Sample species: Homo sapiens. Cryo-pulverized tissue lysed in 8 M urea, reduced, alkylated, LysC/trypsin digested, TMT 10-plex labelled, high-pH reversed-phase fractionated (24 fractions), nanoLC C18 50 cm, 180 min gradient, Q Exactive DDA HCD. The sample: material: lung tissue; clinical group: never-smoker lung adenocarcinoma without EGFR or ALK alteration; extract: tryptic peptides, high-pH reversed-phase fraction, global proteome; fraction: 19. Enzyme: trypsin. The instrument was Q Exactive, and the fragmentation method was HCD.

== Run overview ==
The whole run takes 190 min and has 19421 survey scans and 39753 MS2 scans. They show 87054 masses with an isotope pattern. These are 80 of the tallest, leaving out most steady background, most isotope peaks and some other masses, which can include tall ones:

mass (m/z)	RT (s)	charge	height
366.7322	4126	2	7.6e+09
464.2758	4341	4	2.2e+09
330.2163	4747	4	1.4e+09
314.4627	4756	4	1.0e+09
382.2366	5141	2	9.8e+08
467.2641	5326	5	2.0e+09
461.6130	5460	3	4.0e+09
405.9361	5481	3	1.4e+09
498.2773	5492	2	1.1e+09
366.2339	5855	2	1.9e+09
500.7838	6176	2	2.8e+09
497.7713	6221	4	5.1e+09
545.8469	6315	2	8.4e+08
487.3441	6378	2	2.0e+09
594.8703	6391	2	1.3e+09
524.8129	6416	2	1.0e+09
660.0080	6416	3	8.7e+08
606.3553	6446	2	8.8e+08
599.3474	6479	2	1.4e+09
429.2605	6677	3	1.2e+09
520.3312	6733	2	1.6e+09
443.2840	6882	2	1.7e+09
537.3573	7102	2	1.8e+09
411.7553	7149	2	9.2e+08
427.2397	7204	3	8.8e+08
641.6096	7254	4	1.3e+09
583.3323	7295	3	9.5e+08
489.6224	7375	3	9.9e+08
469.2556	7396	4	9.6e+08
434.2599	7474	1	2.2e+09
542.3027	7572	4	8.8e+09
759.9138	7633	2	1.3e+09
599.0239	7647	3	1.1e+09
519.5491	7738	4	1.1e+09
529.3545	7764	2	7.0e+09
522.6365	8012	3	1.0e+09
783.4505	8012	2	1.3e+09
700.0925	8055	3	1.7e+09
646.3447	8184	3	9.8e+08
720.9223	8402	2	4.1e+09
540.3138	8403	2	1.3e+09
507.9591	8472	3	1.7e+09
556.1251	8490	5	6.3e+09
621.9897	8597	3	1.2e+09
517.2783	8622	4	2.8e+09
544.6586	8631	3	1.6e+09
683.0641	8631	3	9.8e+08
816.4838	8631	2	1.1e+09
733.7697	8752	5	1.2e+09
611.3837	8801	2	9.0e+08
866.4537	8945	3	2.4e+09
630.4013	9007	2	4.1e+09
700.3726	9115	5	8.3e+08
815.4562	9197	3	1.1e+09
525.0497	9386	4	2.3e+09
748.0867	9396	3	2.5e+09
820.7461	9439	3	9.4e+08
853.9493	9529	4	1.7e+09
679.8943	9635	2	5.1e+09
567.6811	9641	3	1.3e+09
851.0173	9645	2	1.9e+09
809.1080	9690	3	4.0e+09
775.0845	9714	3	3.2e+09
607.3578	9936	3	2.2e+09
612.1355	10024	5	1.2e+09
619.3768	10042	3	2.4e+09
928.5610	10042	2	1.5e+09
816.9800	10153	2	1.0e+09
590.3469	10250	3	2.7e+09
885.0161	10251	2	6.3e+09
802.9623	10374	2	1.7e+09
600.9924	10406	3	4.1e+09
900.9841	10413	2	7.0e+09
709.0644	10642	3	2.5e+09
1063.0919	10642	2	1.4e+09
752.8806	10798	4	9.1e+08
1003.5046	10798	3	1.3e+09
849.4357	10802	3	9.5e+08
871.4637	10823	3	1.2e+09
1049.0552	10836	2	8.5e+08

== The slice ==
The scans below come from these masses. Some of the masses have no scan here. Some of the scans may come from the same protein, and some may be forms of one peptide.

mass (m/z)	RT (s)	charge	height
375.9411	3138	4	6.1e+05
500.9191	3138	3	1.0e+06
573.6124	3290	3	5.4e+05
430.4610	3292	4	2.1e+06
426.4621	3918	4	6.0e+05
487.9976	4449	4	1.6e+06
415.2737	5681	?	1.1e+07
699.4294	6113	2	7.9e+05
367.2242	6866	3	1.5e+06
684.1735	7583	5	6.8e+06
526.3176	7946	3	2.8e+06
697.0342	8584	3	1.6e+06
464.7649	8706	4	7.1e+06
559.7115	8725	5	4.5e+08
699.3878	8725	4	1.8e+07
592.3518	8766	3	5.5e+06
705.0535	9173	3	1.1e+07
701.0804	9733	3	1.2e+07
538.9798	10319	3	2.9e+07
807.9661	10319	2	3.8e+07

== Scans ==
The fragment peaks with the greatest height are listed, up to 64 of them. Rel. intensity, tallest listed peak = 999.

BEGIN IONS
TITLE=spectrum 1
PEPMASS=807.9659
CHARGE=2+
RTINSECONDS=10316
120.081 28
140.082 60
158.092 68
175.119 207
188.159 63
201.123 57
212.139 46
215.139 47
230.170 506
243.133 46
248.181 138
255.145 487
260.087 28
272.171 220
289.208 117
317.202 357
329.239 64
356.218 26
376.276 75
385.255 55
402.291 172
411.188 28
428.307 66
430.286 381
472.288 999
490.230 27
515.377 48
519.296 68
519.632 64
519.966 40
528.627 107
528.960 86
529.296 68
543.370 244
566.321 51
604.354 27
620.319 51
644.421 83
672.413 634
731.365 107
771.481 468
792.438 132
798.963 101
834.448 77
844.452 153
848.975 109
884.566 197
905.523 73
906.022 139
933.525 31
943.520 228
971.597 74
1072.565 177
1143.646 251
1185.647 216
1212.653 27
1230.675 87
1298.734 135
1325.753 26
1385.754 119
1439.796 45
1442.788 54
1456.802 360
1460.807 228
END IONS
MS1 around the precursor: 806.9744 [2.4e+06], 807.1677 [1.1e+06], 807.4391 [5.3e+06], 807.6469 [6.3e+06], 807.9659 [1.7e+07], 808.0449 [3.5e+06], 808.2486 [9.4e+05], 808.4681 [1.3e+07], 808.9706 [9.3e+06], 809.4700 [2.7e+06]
Fragment annotation: [(175.119, "y1"), (272.171, "y2"), (385.255, "y3"), (472.288, "y4"), (731.365, "y7"), (844.452, "y8"), (943.520, "y9"), (1072.565, "y10"), (1185.647, "y11"), (1298.734, "y12"), (317.202, "b1"), (430.286, "b2"), (543.370, "b3"), (672.413, "b4"), (771.481, "b5"), (884.566, "b6"), (971.597, "b7"), (1143.646, "b9"), (1230.675, "b10"), (158.092, "y1-NH3"), (255.145, "y2-NH3"), (1325.753, "b11-H2O"), (289.208, "a1"), (402.291, "a2"), (515.377, "a3"), (644.421, "a4"), (798.963, "precursor-H2O^2+"), (201.123, "int(LS)"), (215.139, "int(LE-CO)"), (243.133, "int(LE)"), (260.087, "int(SGD)"), (356.218, "int(LLE)"), (230.170, "intact tag")]
Peptide candidates:
1) (tmt)-SLLEVLSGDSLPR, probability 0.99
Protein: Plectin (PLEC, Q15149)

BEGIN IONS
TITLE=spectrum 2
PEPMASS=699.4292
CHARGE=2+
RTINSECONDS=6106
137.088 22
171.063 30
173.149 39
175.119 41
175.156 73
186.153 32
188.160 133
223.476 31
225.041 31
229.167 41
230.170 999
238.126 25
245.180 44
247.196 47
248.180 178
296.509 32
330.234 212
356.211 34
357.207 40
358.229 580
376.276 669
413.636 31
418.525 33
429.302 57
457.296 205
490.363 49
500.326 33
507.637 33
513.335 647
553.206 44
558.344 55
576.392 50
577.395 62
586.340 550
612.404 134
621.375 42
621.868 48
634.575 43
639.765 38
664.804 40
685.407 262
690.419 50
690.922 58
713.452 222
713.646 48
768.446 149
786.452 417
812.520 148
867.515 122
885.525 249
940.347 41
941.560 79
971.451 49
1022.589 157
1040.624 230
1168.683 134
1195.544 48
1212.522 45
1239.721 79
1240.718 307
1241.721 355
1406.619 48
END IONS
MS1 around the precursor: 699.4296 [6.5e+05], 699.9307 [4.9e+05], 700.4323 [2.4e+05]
Fragment annotation: [(376.276, "y1"), (513.335, "y2"), (612.404, "y3"), (713.452, "y4"), (812.520, "y5"), (941.560, "y6"), (1040.624, "y7"), (358.229, "b1"), (457.296, "b2"), (586.340, "b3"), (685.407, "b4"), (786.452, "b5"), (885.525, "b6"), (1022.589, "b7"), (768.446, "b5-H2O"), (867.515, "b6-H2O"), (330.234, "a1"), (429.302, "a2"), (558.344, "a3"), (690.419, "precursor-H2O^2+"), (690.922, "precursor-NH3^2+"), (230.170, "intact tag")]
Peptide candidates:
1) (tmt)-QVEVTVHK(tmt), probability 0.99
Protein: Plectin (PLEC, Q15149)

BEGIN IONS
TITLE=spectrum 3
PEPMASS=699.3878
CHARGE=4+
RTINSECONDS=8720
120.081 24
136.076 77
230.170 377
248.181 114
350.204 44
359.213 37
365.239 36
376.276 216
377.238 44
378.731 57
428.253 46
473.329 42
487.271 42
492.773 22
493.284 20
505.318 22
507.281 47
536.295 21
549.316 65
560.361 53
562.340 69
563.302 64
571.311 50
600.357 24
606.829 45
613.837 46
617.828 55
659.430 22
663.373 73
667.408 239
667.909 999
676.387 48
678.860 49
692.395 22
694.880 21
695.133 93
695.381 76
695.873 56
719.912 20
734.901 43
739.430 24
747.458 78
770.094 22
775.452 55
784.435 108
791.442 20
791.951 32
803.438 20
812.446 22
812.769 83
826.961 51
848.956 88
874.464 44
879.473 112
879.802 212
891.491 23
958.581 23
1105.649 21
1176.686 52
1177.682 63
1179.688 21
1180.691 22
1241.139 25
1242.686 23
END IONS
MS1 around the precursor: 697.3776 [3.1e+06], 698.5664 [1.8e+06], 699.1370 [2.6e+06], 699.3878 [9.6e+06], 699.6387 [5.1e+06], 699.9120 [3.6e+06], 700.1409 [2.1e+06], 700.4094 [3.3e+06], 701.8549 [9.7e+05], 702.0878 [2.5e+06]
Fragment annotation: [(376.276, "y1"), (505.318, "y2"), (562.340, "y3"), (350.204, "y4^2+"), (428.253, "y5^2+"), (492.773, "y6^2+"), (549.316, "y7^2+"), (613.837, "y8^2+"), (734.901, "y10^2+"), (791.442, "y11^2+"), (826.961, "y12^2+"), (812.446, "y18^3+"), (359.213, "b1"), (487.271, "b2"), (600.357, "b3"), (378.731, "b4^2+"), (507.281, "b6^2+"), (571.311, "b7^2+"), (606.829, "b8^2+"), (663.373, "b9^2+"), (719.912, "b10^2+"), (784.435, "b11^2+"), (848.956, "b12^2+"), (739.430, "b4-NH3"), (694.880, "precursor-NH3^4+"), (536.295, "int(IERH)"), (230.170, "intact tag"), (695.133, "precursor-NH3^4+ isotope"), (695.381, "precursor-NH3^4+ 2nd isotope"), (791.951, "y11^2+ isotope")]
Peptide candidates:
1) (tmt)-EQLRQEQALLEEIERHGEK(tmt) picked at isotope +1, probability 0.99
Protein: Plectin (PLEC, Q15149)

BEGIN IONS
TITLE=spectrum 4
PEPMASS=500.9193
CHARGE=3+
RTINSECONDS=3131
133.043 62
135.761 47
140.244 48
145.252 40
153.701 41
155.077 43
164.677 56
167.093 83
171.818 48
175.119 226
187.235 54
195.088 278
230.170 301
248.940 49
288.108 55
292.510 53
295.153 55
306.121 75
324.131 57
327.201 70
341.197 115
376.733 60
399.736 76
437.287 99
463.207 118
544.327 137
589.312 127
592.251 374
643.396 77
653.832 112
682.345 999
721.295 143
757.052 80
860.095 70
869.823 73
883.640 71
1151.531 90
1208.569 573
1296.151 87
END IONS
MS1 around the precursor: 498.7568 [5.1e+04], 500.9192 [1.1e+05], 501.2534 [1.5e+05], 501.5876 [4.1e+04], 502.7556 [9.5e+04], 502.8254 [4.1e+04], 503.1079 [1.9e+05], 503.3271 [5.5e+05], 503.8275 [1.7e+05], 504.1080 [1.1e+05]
Fragment annotation: [(175.119, "y1"), (463.207, "y3"), (592.251, "y4"), (721.295, "y5"), (589.312, "y7^2+"), (653.832, "y8^2+"), (682.345, "y9^2+"), (195.088, "b2"), (324.131, "b3"), (341.197, "b4^2+"), (306.121, "b3-H2O"), (167.093, "a2"), (544.327, "int(GEK(tmt))"), (643.396, "int(GEK(tmt)V)"), (133.043, "immonium C(cam)"), (230.170, "intact tag")]
Peptide candidates:
1) HGEK(tmt)VEEC(cam)QR, probability 0.99
Protein: Plectin (PLEC, Q15149)

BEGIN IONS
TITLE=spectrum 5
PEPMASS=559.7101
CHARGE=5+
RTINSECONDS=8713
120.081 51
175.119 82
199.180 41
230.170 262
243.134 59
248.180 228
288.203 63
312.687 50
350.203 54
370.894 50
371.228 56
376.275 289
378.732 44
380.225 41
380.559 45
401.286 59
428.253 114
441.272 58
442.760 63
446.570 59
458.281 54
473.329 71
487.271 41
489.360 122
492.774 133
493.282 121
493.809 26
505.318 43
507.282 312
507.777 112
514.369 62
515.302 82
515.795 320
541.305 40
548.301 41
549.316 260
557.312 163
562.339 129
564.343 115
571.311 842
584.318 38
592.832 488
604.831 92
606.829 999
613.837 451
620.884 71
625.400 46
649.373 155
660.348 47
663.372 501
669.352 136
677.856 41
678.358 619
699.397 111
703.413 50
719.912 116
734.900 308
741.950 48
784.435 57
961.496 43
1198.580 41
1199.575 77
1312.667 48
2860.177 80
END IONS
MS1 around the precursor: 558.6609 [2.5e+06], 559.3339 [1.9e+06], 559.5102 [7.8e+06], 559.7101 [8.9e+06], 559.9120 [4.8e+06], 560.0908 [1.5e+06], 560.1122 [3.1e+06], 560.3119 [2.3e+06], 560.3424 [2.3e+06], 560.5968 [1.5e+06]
Fragment annotation: [(376.275, "y1"), (505.318, "y2"), (562.339, "y3"), (699.397, "y4"), (350.203, "y4^2+"), (428.253, "y5^2+"), (492.774, "y6^2+"), (549.316, "y7^2+"), (613.837, "y8^2+"), (678.358, "y9^2+"), (734.900, "y10^2+"), (487.271, "b2"), (378.732, "b4^2+"), (442.760, "b5^2+"), (507.282, "b6^2+"), (571.311, "b7^2+"), (606.829, "b8^2+"), (663.372, "b9^2+"), (719.912, "b10^2+"), (784.435, "b11^2+"), (604.831, "y8-H2O^2+"), (669.352, "y9-H2O^2+"), (243.134, "int(LE)"), (230.170, "intact tag")]
Peptide candidates:
1) (tmt)-EQLRQEQALLEEIERHGEK(tmt) picked at isotope +1, probability 0.99
Protein: Plectin (PLEC, Q15149)

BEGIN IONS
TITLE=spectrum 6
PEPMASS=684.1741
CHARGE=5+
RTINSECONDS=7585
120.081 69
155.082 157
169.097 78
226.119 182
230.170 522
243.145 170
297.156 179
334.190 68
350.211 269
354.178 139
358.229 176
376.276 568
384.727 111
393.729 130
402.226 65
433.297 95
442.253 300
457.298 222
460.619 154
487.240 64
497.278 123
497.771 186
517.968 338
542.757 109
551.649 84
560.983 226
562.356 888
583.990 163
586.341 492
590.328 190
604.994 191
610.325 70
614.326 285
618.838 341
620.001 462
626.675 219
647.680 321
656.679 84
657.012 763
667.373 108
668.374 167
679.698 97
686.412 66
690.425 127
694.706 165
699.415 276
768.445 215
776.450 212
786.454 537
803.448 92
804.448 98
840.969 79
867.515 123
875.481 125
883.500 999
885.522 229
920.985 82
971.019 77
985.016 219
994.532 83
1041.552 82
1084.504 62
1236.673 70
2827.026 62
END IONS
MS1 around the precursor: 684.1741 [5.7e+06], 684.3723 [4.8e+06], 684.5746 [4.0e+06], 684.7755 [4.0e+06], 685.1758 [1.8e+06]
Against scan 2, the neutral mass is about 2018.99 Da heavier. Shared peaks include that scan's b1, b2, b3, b5, b6 and y1.
Fragment annotation: [(376.276, "y1"), (562.356, "y2"), (699.415, "y3"), (350.211, "y3^2+"), (393.729, "y4^2+"), (883.500, "y5"), (442.253, "y5^2+"), (590.328, "y8^2+"), (1236.673, "y9"), (618.838, "y9^2+"), (668.374, "y10^2+"), (358.229, "b1"), (457.298, "b2"), (586.341, "b3"), (786.454, "b5"), (885.522, "b6"), (690.425, "b8^2+"), (460.619, "b8^3+"), (776.450, "b10^2+"), (517.968, "b10^3+"), (840.969, "b11^2+"), (560.983, "b11^3+"), (920.985, "b12^2+"), (614.326, "b12^3+"), (985.016, "b13^2+"), (657.012, "b13^3+"), (1041.552, "b14^2+"), (694.706, "b14^3+"), (994.532, "y6-NH3"), (497.278, "y6-H2O^2+"), (497.771, "y6-NH3^2+"), (610.325, "y9-NH3^2+"), (768.445, "b5-H2O"), (867.515, "b6-H2O"), (155.082, "int(GP)"), (169.097, "int(PA)"), (226.119, "int(QP)"), (297.156, "int(PAQ)"), (354.178, "int(GPAQ)"), (667.373, "int(HK(tmt)GD)"), (230.170, "intact tag")]
Peptide candidates:
1) (tmt)-QVEVTVHK(tmt)GDEC(cam)QLVGPAQPSHWK(tmt), probability 0.99
Protein: Plectin (PLEC, Q15149)

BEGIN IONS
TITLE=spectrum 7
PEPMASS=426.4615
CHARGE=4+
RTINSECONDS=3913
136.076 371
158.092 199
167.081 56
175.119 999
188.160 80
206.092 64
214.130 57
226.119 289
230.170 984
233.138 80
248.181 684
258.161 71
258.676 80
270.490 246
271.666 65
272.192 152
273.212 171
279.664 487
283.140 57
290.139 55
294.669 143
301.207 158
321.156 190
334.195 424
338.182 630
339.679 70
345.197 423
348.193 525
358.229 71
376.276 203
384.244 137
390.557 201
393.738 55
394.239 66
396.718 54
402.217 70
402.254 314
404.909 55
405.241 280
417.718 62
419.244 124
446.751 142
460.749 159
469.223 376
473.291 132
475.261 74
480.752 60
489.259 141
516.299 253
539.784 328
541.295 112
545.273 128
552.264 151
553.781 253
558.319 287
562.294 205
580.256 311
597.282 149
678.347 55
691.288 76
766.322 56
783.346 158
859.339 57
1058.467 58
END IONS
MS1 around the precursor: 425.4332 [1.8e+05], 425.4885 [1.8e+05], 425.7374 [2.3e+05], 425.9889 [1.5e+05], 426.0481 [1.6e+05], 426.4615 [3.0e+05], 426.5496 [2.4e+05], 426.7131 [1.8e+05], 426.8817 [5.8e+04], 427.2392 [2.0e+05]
Fragment annotation: [(175.119, "y1"), (338.182, "y2"), (469.223, "y3"), (597.282, "y4"), (783.346, "y6"), (345.197, "b1"), (402.217, "b2"), (558.319, "b3"), (279.664, "b3^2+"), (348.193, "b4^2+"), (396.718, "b5^2+"), (460.749, "b6^2+"), (489.259, "b7^2+"), (553.781, "b8^2+"), (158.092, "y1-NH3"), (321.156, "y2-NH3"), (580.256, "y4-NH3"), (766.322, "y6-NH3"), (541.295, "b3-NH3"), (678.347, "b4-NH3"), (339.679, "b4-NH3^2+"), (545.273, "b8-NH3^2+"), (214.130, "int(GR)"), (226.119, "int(PQ)"), (283.140, "int(PQG)"), (136.076, "immonium Y"), (230.170, "intact tag")]
Peptide candidates:
1) (tmt)-DGRHPQGEQMYR, probability 0.99
Protein: Plectin (PLEC, Q15149)

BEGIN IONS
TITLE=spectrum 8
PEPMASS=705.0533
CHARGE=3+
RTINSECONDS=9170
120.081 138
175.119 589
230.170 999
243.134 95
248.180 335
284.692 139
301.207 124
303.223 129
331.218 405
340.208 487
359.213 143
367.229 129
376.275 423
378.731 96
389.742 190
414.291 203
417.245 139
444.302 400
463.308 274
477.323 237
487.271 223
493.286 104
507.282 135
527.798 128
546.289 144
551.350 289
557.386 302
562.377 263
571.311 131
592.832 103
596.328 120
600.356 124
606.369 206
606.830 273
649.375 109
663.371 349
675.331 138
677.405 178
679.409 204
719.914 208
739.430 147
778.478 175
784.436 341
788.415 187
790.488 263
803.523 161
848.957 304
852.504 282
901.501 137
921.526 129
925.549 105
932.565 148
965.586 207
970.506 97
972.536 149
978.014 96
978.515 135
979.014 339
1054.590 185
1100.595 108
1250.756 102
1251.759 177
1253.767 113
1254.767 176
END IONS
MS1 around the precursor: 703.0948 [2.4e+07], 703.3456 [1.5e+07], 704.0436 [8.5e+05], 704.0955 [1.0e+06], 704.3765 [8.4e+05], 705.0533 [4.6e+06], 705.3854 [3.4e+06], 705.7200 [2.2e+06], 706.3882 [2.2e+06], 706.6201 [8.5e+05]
Fragment annotation: [(175.119, "y1"), (417.245, "y3"), (546.289, "y4"), (675.331, "y5"), (788.415, "y6"), (901.501, "y7"), (972.536, "y8"), (1100.595, "y9"), (359.213, "b1"), (487.271, "b2"), (600.356, "b3"), (378.731, "b4^2+"), (507.282, "b6^2+"), (571.311, "b7^2+"), (606.830, "b8^2+"), (663.371, "b9^2+"), (719.914, "b10^2+"), (784.436, "b11^2+"), (848.957, "b12^2+"), (739.430, "b4-NH3"), (331.218, "a1"), (230.170, "intact tag")]
Peptide candidates:
1) (tmt)-EQLRQEQALLEEIER, probability 0.99
Protein: Plectin (PLEC, Q15149)

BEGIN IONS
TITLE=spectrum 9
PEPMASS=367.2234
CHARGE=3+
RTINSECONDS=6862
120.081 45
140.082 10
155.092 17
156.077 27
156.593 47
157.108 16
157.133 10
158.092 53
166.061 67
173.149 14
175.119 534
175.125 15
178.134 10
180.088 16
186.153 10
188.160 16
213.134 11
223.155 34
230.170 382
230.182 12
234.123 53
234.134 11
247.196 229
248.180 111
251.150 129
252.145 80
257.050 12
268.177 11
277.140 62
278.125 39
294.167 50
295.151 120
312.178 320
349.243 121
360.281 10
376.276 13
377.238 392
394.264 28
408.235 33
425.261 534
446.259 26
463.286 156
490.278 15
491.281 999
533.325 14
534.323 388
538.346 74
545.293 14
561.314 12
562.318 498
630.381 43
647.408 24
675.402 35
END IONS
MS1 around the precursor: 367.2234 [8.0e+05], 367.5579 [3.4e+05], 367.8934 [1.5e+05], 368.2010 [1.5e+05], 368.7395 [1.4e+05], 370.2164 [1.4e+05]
Fragment annotation: [(175.119, "y1"), (312.178, "y2"), (156.593, "y2^2+"), (425.261, "y3"), (213.134, "y3^2+"), (538.346, "y4"), (377.238, "b1"), (491.281, "b2"), (562.318, "b3"), (675.402, "b4"), (157.108, "y1-H2O"), (158.092, "y1-NH3"), (294.167, "y2-H2O"), (295.151, "y2-NH3"), (408.235, "y3-NH3"), (545.293, "b3-NH3"), (349.243, "a1"), (463.286, "a2"), (534.323, "a3"), (647.408, "a4"), (223.155, "int(IH-CO)"), (251.150, "int(IH)"), (120.081, "immonium F"), (230.170, "intact tag")]
Peptide candidates:
1) (tmt)-FNAIIHR, probability 0.50
2) (tmt)-FNALIHR, probability 0.50
These differ only by I and L, which have the same mass.
Protein: Plectin (PLEC, Q15149) (or a close relative)

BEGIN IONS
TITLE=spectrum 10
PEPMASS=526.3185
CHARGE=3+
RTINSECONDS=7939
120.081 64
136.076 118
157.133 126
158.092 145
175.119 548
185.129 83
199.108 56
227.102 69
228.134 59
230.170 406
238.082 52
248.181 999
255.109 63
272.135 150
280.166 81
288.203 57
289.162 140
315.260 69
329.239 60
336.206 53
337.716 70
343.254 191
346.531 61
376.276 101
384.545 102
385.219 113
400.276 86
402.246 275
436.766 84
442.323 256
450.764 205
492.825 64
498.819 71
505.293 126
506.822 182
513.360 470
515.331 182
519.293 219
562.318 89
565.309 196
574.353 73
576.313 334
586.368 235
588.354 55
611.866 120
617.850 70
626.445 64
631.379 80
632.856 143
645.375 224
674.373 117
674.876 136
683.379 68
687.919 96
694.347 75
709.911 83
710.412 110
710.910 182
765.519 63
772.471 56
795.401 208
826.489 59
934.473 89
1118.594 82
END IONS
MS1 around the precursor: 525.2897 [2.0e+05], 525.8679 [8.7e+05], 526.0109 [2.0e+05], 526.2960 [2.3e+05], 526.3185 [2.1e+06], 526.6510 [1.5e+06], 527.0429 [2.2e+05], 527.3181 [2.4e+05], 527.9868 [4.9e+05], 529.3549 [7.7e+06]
Fragment annotation: [(175.119, "y1"), (288.203, "y2"), (402.246, "y3"), (565.309, "y4"), (694.347, "y5"), (795.401, "y6"), (617.850, "y10^2+"), (343.254, "b1"), (442.323, "b2"), (513.360, "b3"), (626.445, "b4"), (506.822, "b7^2+"), (588.354, "b8^2+"), (645.375, "b9^2+"), (158.092, "y1-NH3"), (385.219, "y3-NH3"), (934.473, "y7-NH3"), (1118.594, "y9-NH3"), (765.519, "b5-NH3"), (315.260, "a1"), (136.076, "immonium Y"), (230.170, "intact tag")]
Peptide candidates:
1) (tmt)-LVAIRTEYNLR, probability 0.99
Protein: Plectin (PLEC, Q15149)

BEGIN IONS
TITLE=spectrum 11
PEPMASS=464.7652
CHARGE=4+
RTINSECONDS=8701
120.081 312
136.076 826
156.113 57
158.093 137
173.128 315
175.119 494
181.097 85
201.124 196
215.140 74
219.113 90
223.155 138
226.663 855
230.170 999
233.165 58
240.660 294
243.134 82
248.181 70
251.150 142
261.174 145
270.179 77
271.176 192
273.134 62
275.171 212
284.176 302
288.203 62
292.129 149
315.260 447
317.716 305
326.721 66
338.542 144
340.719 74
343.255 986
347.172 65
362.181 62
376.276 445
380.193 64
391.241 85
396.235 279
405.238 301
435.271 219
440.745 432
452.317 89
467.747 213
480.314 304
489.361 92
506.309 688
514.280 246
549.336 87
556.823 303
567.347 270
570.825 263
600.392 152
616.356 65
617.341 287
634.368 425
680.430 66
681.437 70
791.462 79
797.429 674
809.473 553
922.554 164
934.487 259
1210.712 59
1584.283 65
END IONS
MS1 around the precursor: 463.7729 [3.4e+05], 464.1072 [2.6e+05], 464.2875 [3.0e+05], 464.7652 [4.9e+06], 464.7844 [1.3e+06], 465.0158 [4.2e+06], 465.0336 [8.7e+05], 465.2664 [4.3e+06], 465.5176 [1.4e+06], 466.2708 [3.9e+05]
Fragment annotation: [(175.119, "y1"), (288.203, "y2"), (435.271, "y3"), (506.309, "y4"), (634.368, "y5"), (797.429, "y6"), (934.487, "y7"), (467.747, "y7^2+"), (343.255, "b1"), (480.314, "b2"), (240.660, "b2^2+"), (567.347, "b3"), (284.176, "b3^2+"), (680.430, "b4"), (340.719, "b4^2+"), (809.473, "b5"), (405.238, "b5^2+"), (922.554, "b6"), (158.093, "y1-NH3"), (271.176, "y2-NH3"), (617.341, "y5-NH3"), (549.336, "b3-H2O"), (275.171, "b3-H2O^2+"), (791.462, "b5-H2O"), (396.235, "b5-H2O^2+"), (315.260, "a1"), (452.317, "a2"), (173.128, "int(SL-CO)"), (201.124, "int(SL)"), (215.140, "int(LE-CO)"), (219.113, "int(AF)"), (223.155, "int(LH-CO)"), (243.134, "int(LE)"), (251.150, "int(LH)"), (292.129, "int(YQ)"), (347.172, "int(QAF)"), (362.181, "int(ELH-H2O)"), (380.193, "int(ELH)"), (120.081, "immonium F"), (136.076, "immonium Y"), (230.170, "intact tag")]
Peptide candidates:
1) (tmt)-LHSLELHYQAFLR, probability 0.99
Protein: Plectin (PLEC, Q15149)

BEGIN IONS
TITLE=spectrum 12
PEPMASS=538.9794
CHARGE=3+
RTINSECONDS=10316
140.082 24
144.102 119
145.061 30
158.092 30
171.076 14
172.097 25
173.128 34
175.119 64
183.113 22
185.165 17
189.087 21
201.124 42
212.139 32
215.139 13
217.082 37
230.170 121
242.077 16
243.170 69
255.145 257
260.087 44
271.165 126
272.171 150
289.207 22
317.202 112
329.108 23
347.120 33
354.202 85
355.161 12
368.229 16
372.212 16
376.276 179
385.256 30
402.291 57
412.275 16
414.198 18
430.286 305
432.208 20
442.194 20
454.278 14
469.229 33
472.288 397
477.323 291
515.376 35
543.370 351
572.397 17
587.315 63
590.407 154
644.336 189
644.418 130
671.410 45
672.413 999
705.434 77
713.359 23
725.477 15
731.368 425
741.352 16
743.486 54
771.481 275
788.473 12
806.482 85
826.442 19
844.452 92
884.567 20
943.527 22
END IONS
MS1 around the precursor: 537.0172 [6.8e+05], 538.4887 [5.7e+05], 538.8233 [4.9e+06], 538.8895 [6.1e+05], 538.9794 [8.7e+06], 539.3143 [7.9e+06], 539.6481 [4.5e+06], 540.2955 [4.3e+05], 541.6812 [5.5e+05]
Same neutral mass as scan 1, at another charge and at about the same time. Shared peaks include that scan's b6, y1, y2, y3, y4, y7, y8 and y9.
Fragment annotation: [(175.119, "y1"), (272.171, "y2"), (385.256, "y3"), (472.288, "y4"), (587.315, "y5"), (644.336, "y6"), (731.368, "y7"), (844.452, "y8"), (943.527, "y9"), (317.202, "b1"), (430.286, "b2"), (543.370, "b3"), (672.413, "b4"), (771.481, "b5"), (884.567, "b6"), (158.092, "y1-NH3"), (255.145, "y2-NH3"), (368.229, "y3-NH3"), (454.278, "y4-H2O"), (713.359, "y7-H2O"), (826.442, "y8-H2O"), (412.275, "b2-H2O"), (289.207, "a1"), (402.291, "a2"), (515.376, "a3"), (644.418, "a4"), (743.486, "a5"), (145.061, "int(SG)"), (173.128, "int(LS-CO)"), (183.113, "int(LS-H2O)"), (201.124, "int(LS)"), (242.077, "int(SGD-H2O)"), (260.087, "int(SGD)"), (347.120, "int(SGDS)"), (230.170, "intact tag")]
Peptide candidates:
1) (tmt)-SLLEVLSGDSLPR, probability 0.99
Protein: Plectin (PLEC, Q15149)

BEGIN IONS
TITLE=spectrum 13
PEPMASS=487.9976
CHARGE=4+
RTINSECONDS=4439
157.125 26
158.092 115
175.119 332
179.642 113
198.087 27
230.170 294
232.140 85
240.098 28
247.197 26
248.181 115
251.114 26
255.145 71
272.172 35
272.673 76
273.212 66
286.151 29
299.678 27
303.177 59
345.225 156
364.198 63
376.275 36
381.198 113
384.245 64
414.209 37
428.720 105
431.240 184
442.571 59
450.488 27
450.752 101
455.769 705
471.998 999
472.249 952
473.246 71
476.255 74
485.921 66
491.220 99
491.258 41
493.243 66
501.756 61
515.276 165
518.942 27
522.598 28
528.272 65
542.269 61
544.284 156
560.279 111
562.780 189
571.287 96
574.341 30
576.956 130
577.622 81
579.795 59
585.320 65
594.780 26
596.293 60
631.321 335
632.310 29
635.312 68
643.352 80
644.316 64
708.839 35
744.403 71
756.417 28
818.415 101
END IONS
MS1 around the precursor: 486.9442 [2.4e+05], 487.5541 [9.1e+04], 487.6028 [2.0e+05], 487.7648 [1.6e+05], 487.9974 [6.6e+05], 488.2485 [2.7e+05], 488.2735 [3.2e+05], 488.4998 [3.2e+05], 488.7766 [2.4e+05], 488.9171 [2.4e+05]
Fragment annotation: [(175.119, "y1"), (303.177, "y2"), (431.240, "y3"), (560.279, "y4"), (631.321, "y5"), (744.403, "y6"), (450.752, "y7^2+"), (515.276, "y8^2+"), (579.795, "y9^2+"), (644.316, "y10^2+"), (708.839, "y11^2+"), (158.092, "y1-NH3"), (286.151, "y2-NH3"), (414.209, "y3-NH3"), (542.269, "y4-H2O"), (571.287, "y9-NH3^2+"), (635.312, "y10-H2O^2+"), (594.780, "b7-NH3^2+"), (471.998, "precursor-CH4SO^4+"), (230.170, "intact tag"), (472.249, "precursor-CH4SO^4+ isotope")]
Peptide candidates:
1) (tmt)-RM(ox)EEEERLAEQQR, probability 0.99
Protein: Plectin (PLEC, Q15149)

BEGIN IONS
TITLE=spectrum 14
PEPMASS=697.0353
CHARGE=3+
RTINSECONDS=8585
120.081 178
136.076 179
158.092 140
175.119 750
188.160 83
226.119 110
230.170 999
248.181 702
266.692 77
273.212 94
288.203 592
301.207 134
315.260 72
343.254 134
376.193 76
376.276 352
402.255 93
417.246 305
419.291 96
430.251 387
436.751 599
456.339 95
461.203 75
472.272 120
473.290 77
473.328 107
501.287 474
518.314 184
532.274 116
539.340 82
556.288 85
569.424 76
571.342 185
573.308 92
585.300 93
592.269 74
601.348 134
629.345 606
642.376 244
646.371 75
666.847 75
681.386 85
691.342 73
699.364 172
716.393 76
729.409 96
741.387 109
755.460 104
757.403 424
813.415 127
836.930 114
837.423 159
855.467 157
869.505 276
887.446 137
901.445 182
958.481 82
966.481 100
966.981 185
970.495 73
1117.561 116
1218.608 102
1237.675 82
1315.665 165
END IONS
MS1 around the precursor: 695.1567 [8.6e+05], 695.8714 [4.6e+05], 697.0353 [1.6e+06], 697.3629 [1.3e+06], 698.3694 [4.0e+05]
Fragment annotation: [(175.119, "y1"), (288.203, "y2"), (417.246, "y3"), (532.274, "y4"), (436.751, "y7^2+"), (666.847, "y11^2+"), (301.207, "b1"), (430.251, "b2"), (501.287, "b3"), (629.345, "b4"), (757.403, "b5"), (836.930, "b13^2+"), (901.445, "b14^2+"), (158.092, "y1-NH3"), (855.467, "y7-NH3"), (970.495, "y8-NH3"), (1117.561, "y9-NH3"), (1218.608, "y10-NH3"), (1315.665, "y11-NH3"), (837.423, "b6-NH3"), (273.212, "a1"), (402.255, "a2"), (473.290, "a3"), (601.348, "a4"), (729.409, "a5"), (226.119, "int(QP)"), (461.203, "int(PTFD)"), (120.081, "immonium F"), (230.170, "intact tag")]
Peptide candidates:
1) (tmt)-AEAQQPTFDALRDELR, probability 0.99
Protein: Plectin (PLEC, Q15149)

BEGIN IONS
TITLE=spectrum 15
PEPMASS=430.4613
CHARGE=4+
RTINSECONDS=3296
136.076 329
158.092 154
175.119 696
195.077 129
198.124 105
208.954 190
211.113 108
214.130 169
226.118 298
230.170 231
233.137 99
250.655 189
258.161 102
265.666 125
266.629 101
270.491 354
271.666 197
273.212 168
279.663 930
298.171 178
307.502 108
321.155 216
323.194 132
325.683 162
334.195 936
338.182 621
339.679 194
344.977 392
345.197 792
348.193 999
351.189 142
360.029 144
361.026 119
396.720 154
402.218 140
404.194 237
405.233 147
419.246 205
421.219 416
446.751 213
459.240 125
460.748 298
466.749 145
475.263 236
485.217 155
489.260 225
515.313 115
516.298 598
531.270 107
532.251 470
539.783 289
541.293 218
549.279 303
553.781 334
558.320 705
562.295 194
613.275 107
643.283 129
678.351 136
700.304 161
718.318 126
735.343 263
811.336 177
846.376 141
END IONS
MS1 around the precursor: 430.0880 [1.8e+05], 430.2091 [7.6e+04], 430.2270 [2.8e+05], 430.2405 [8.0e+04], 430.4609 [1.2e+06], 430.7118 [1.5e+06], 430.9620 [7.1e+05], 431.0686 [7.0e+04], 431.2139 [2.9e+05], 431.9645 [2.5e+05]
Relative to scan 7, this peptide measures about 16.00 Da heavier. Shared peaks include scan 7's b3^2+, b4^2+, b5^2+, b6^2+, b7^2+, b8^2+, y1 and y2. Shifted by that mass: scan 7's y3 to 485.217, y4 to 613.275.
Fragment annotation: [(175.119, "y1"), (338.182, "y2"), (485.217, "y3"), (613.275, "y4"), (345.197, "b1"), (402.218, "b2"), (558.320, "b3"), (279.663, "b3^2+"), (348.193, "b4^2+"), (396.720, "b5^2+"), (460.748, "b6^2+"), (307.502, "b6^3+"), (489.260, "b7^2+"), (553.781, "b8^2+"), (158.092, "y1-NH3"), (321.155, "y2-NH3"), (421.219, "y3-CH4SO"), (549.279, "y4-CH4SO"), (735.343, "y6-CH4SO"), (541.293, "b3-NH3"), (678.351, "b4-NH3"), (339.679, "b4-NH3^2+"), (198.124, "int(PQ-CO)"), (214.130, "int(GR)"), (226.118, "int(PQ)"), (351.189, "int(GRH)"), (136.076, "immonium Y"), (230.170, "intact tag")]
Peptide candidates:
1) (tmt)-DGRHPQGEQM(ox)YR, probability 0.99
Protein: Plectin (PLEC, Q15149)

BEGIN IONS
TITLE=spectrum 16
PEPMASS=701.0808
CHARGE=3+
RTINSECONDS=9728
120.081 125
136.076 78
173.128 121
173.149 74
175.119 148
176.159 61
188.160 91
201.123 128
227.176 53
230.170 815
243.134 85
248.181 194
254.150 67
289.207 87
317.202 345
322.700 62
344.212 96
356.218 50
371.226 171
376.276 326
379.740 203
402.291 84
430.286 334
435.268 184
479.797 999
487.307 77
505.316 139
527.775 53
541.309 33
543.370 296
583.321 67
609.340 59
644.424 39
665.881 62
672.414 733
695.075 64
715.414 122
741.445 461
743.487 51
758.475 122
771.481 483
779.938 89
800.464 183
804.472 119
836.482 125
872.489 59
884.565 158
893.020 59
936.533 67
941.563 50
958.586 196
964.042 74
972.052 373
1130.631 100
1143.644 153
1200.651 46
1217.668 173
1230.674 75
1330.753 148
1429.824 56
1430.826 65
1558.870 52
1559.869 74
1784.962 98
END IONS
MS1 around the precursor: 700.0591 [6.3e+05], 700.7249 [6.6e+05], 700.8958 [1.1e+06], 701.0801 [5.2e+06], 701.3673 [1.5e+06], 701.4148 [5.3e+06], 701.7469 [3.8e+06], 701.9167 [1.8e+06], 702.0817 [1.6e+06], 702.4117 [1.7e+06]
Relative to scan 1, the neutral mass is about 486.30 Da heavier. Recurring here: that scan's b1, b2, b3, b4, b5, b6, b9 and b10. Moved by the same mass: that scan's y2 to 758.475 (y4 here), y4 to 958.586 (y6 here), y7 to 1217.668 (y9 here), y8 to 1330.753 (y10 here), y9 to 1429.824 (y11 here).
Fragment annotation: [(376.276, "y1"), (505.316, "y2"), (758.475, "y4"), (379.740, "y4^2+"), (958.586, "y6"), (479.797, "y6^2+"), (1130.631, "y8"), (1217.668, "y9"), (609.340, "y9^2+"), (1330.753, "y10"), (665.881, "y10^2+"), (1429.824, "y11"), (715.414, "y11^2+"), (1558.870, "y12"), (779.938, "y12^2+"), (836.482, "y13^2+"), (893.020, "y14^2+"), (317.202, "b1"), (430.286, "b2"), (543.370, "b3"), (672.414, "b4"), (771.481, "b5"), (884.565, "b6"), (1143.644, "b9"), (1230.674, "b10"), (487.307, "y2-H2O"), (322.700, "y3-NH3^2+"), (741.445, "y4-NH3"), (371.226, "y4-NH3^2+"), (941.563, "y6-NH3"), (1200.651, "y9-NH3"), (289.207, "a1"), (402.291, "a2"), (743.487, "a5"), (695.075, "precursor-H2O^3+"), (173.128, "int(LS-CO)"), (201.123, "int(LS)"), (227.176, "int(LL)"), (243.134, "int(LE)"), (356.218, "int(LLE)"), (230.170, "intact tag"), (1430.826, "y11 isotope"), (1559.869, "y12 isotope")]
Peptide candidates:
1) (tmt)-SLLEVLSGDSLPREK(tmt), probability 0.99
Protein: Plectin (PLEC, Q15149)

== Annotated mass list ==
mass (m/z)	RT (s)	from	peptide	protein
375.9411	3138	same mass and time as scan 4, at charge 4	HGEK(tmt)VEEC(cam)QR	PLEC
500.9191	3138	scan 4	HGEK(tmt)VEEC(cam)QR	PLEC
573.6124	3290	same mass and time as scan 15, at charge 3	(tmt)-DGRHPQGEQM(ox)YR	PLEC
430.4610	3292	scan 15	(tmt)-DGRHPQGEQM(ox)YR	PLEC
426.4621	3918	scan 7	(tmt)-DGRHPQGEQMYR	PLEC
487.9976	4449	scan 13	(tmt)-RM(ox)EEEERLAEQQR	PLEC
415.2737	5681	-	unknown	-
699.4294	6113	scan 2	(tmt)-QVEVTVHK(tmt)	PLEC
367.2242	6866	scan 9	(tmt)-FNAIIHR (I or L uncertain)	PLEC (or a close relative)
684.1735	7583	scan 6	(tmt)-QVEVTVHK(tmt)GDEC(cam)QLVGPAQPSHWK(tmt)	PLEC
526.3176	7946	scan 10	(tmt)-LVAIRTEYNLR	PLEC
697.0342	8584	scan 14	(tmt)-AEAQQPTFDALRDELR	PLEC
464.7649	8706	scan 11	(tmt)-LHSLELHYQAFLR	PLEC
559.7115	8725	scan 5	(tmt)-EQLRQEQALLEEIERHGEK(tmt) picked at isotope +1	PLEC
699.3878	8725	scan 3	(tmt)-EQLRQEQALLEEIERHGEK(tmt) picked at isotope +1	PLEC
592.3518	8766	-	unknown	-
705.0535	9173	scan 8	(tmt)-EQLRQEQALLEEIER	PLEC
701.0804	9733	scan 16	(tmt)-SLLEVLSGDSLPREK(tmt)	PLEC
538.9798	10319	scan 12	(tmt)-SLLEVLSGDSLPR	PLEC
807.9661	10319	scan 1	(tmt)-SLLEVLSGDSLPR	PLEC

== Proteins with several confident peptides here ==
- Scans 1, 2, 3, 4, 5, 6, 7, 8, 9, 10, 11, 12, 13, 14, 15 and 16: 13 peptides of Plectin (PLEC, Q15149). These scans cover residues 215-229, 330-336, 598-609, 618-628, 954-977, 1063-1075, 1276-1291, 1383-1407 and 1480-1492 of its 4684 residues. 1 of the peptides could also come from a close relative.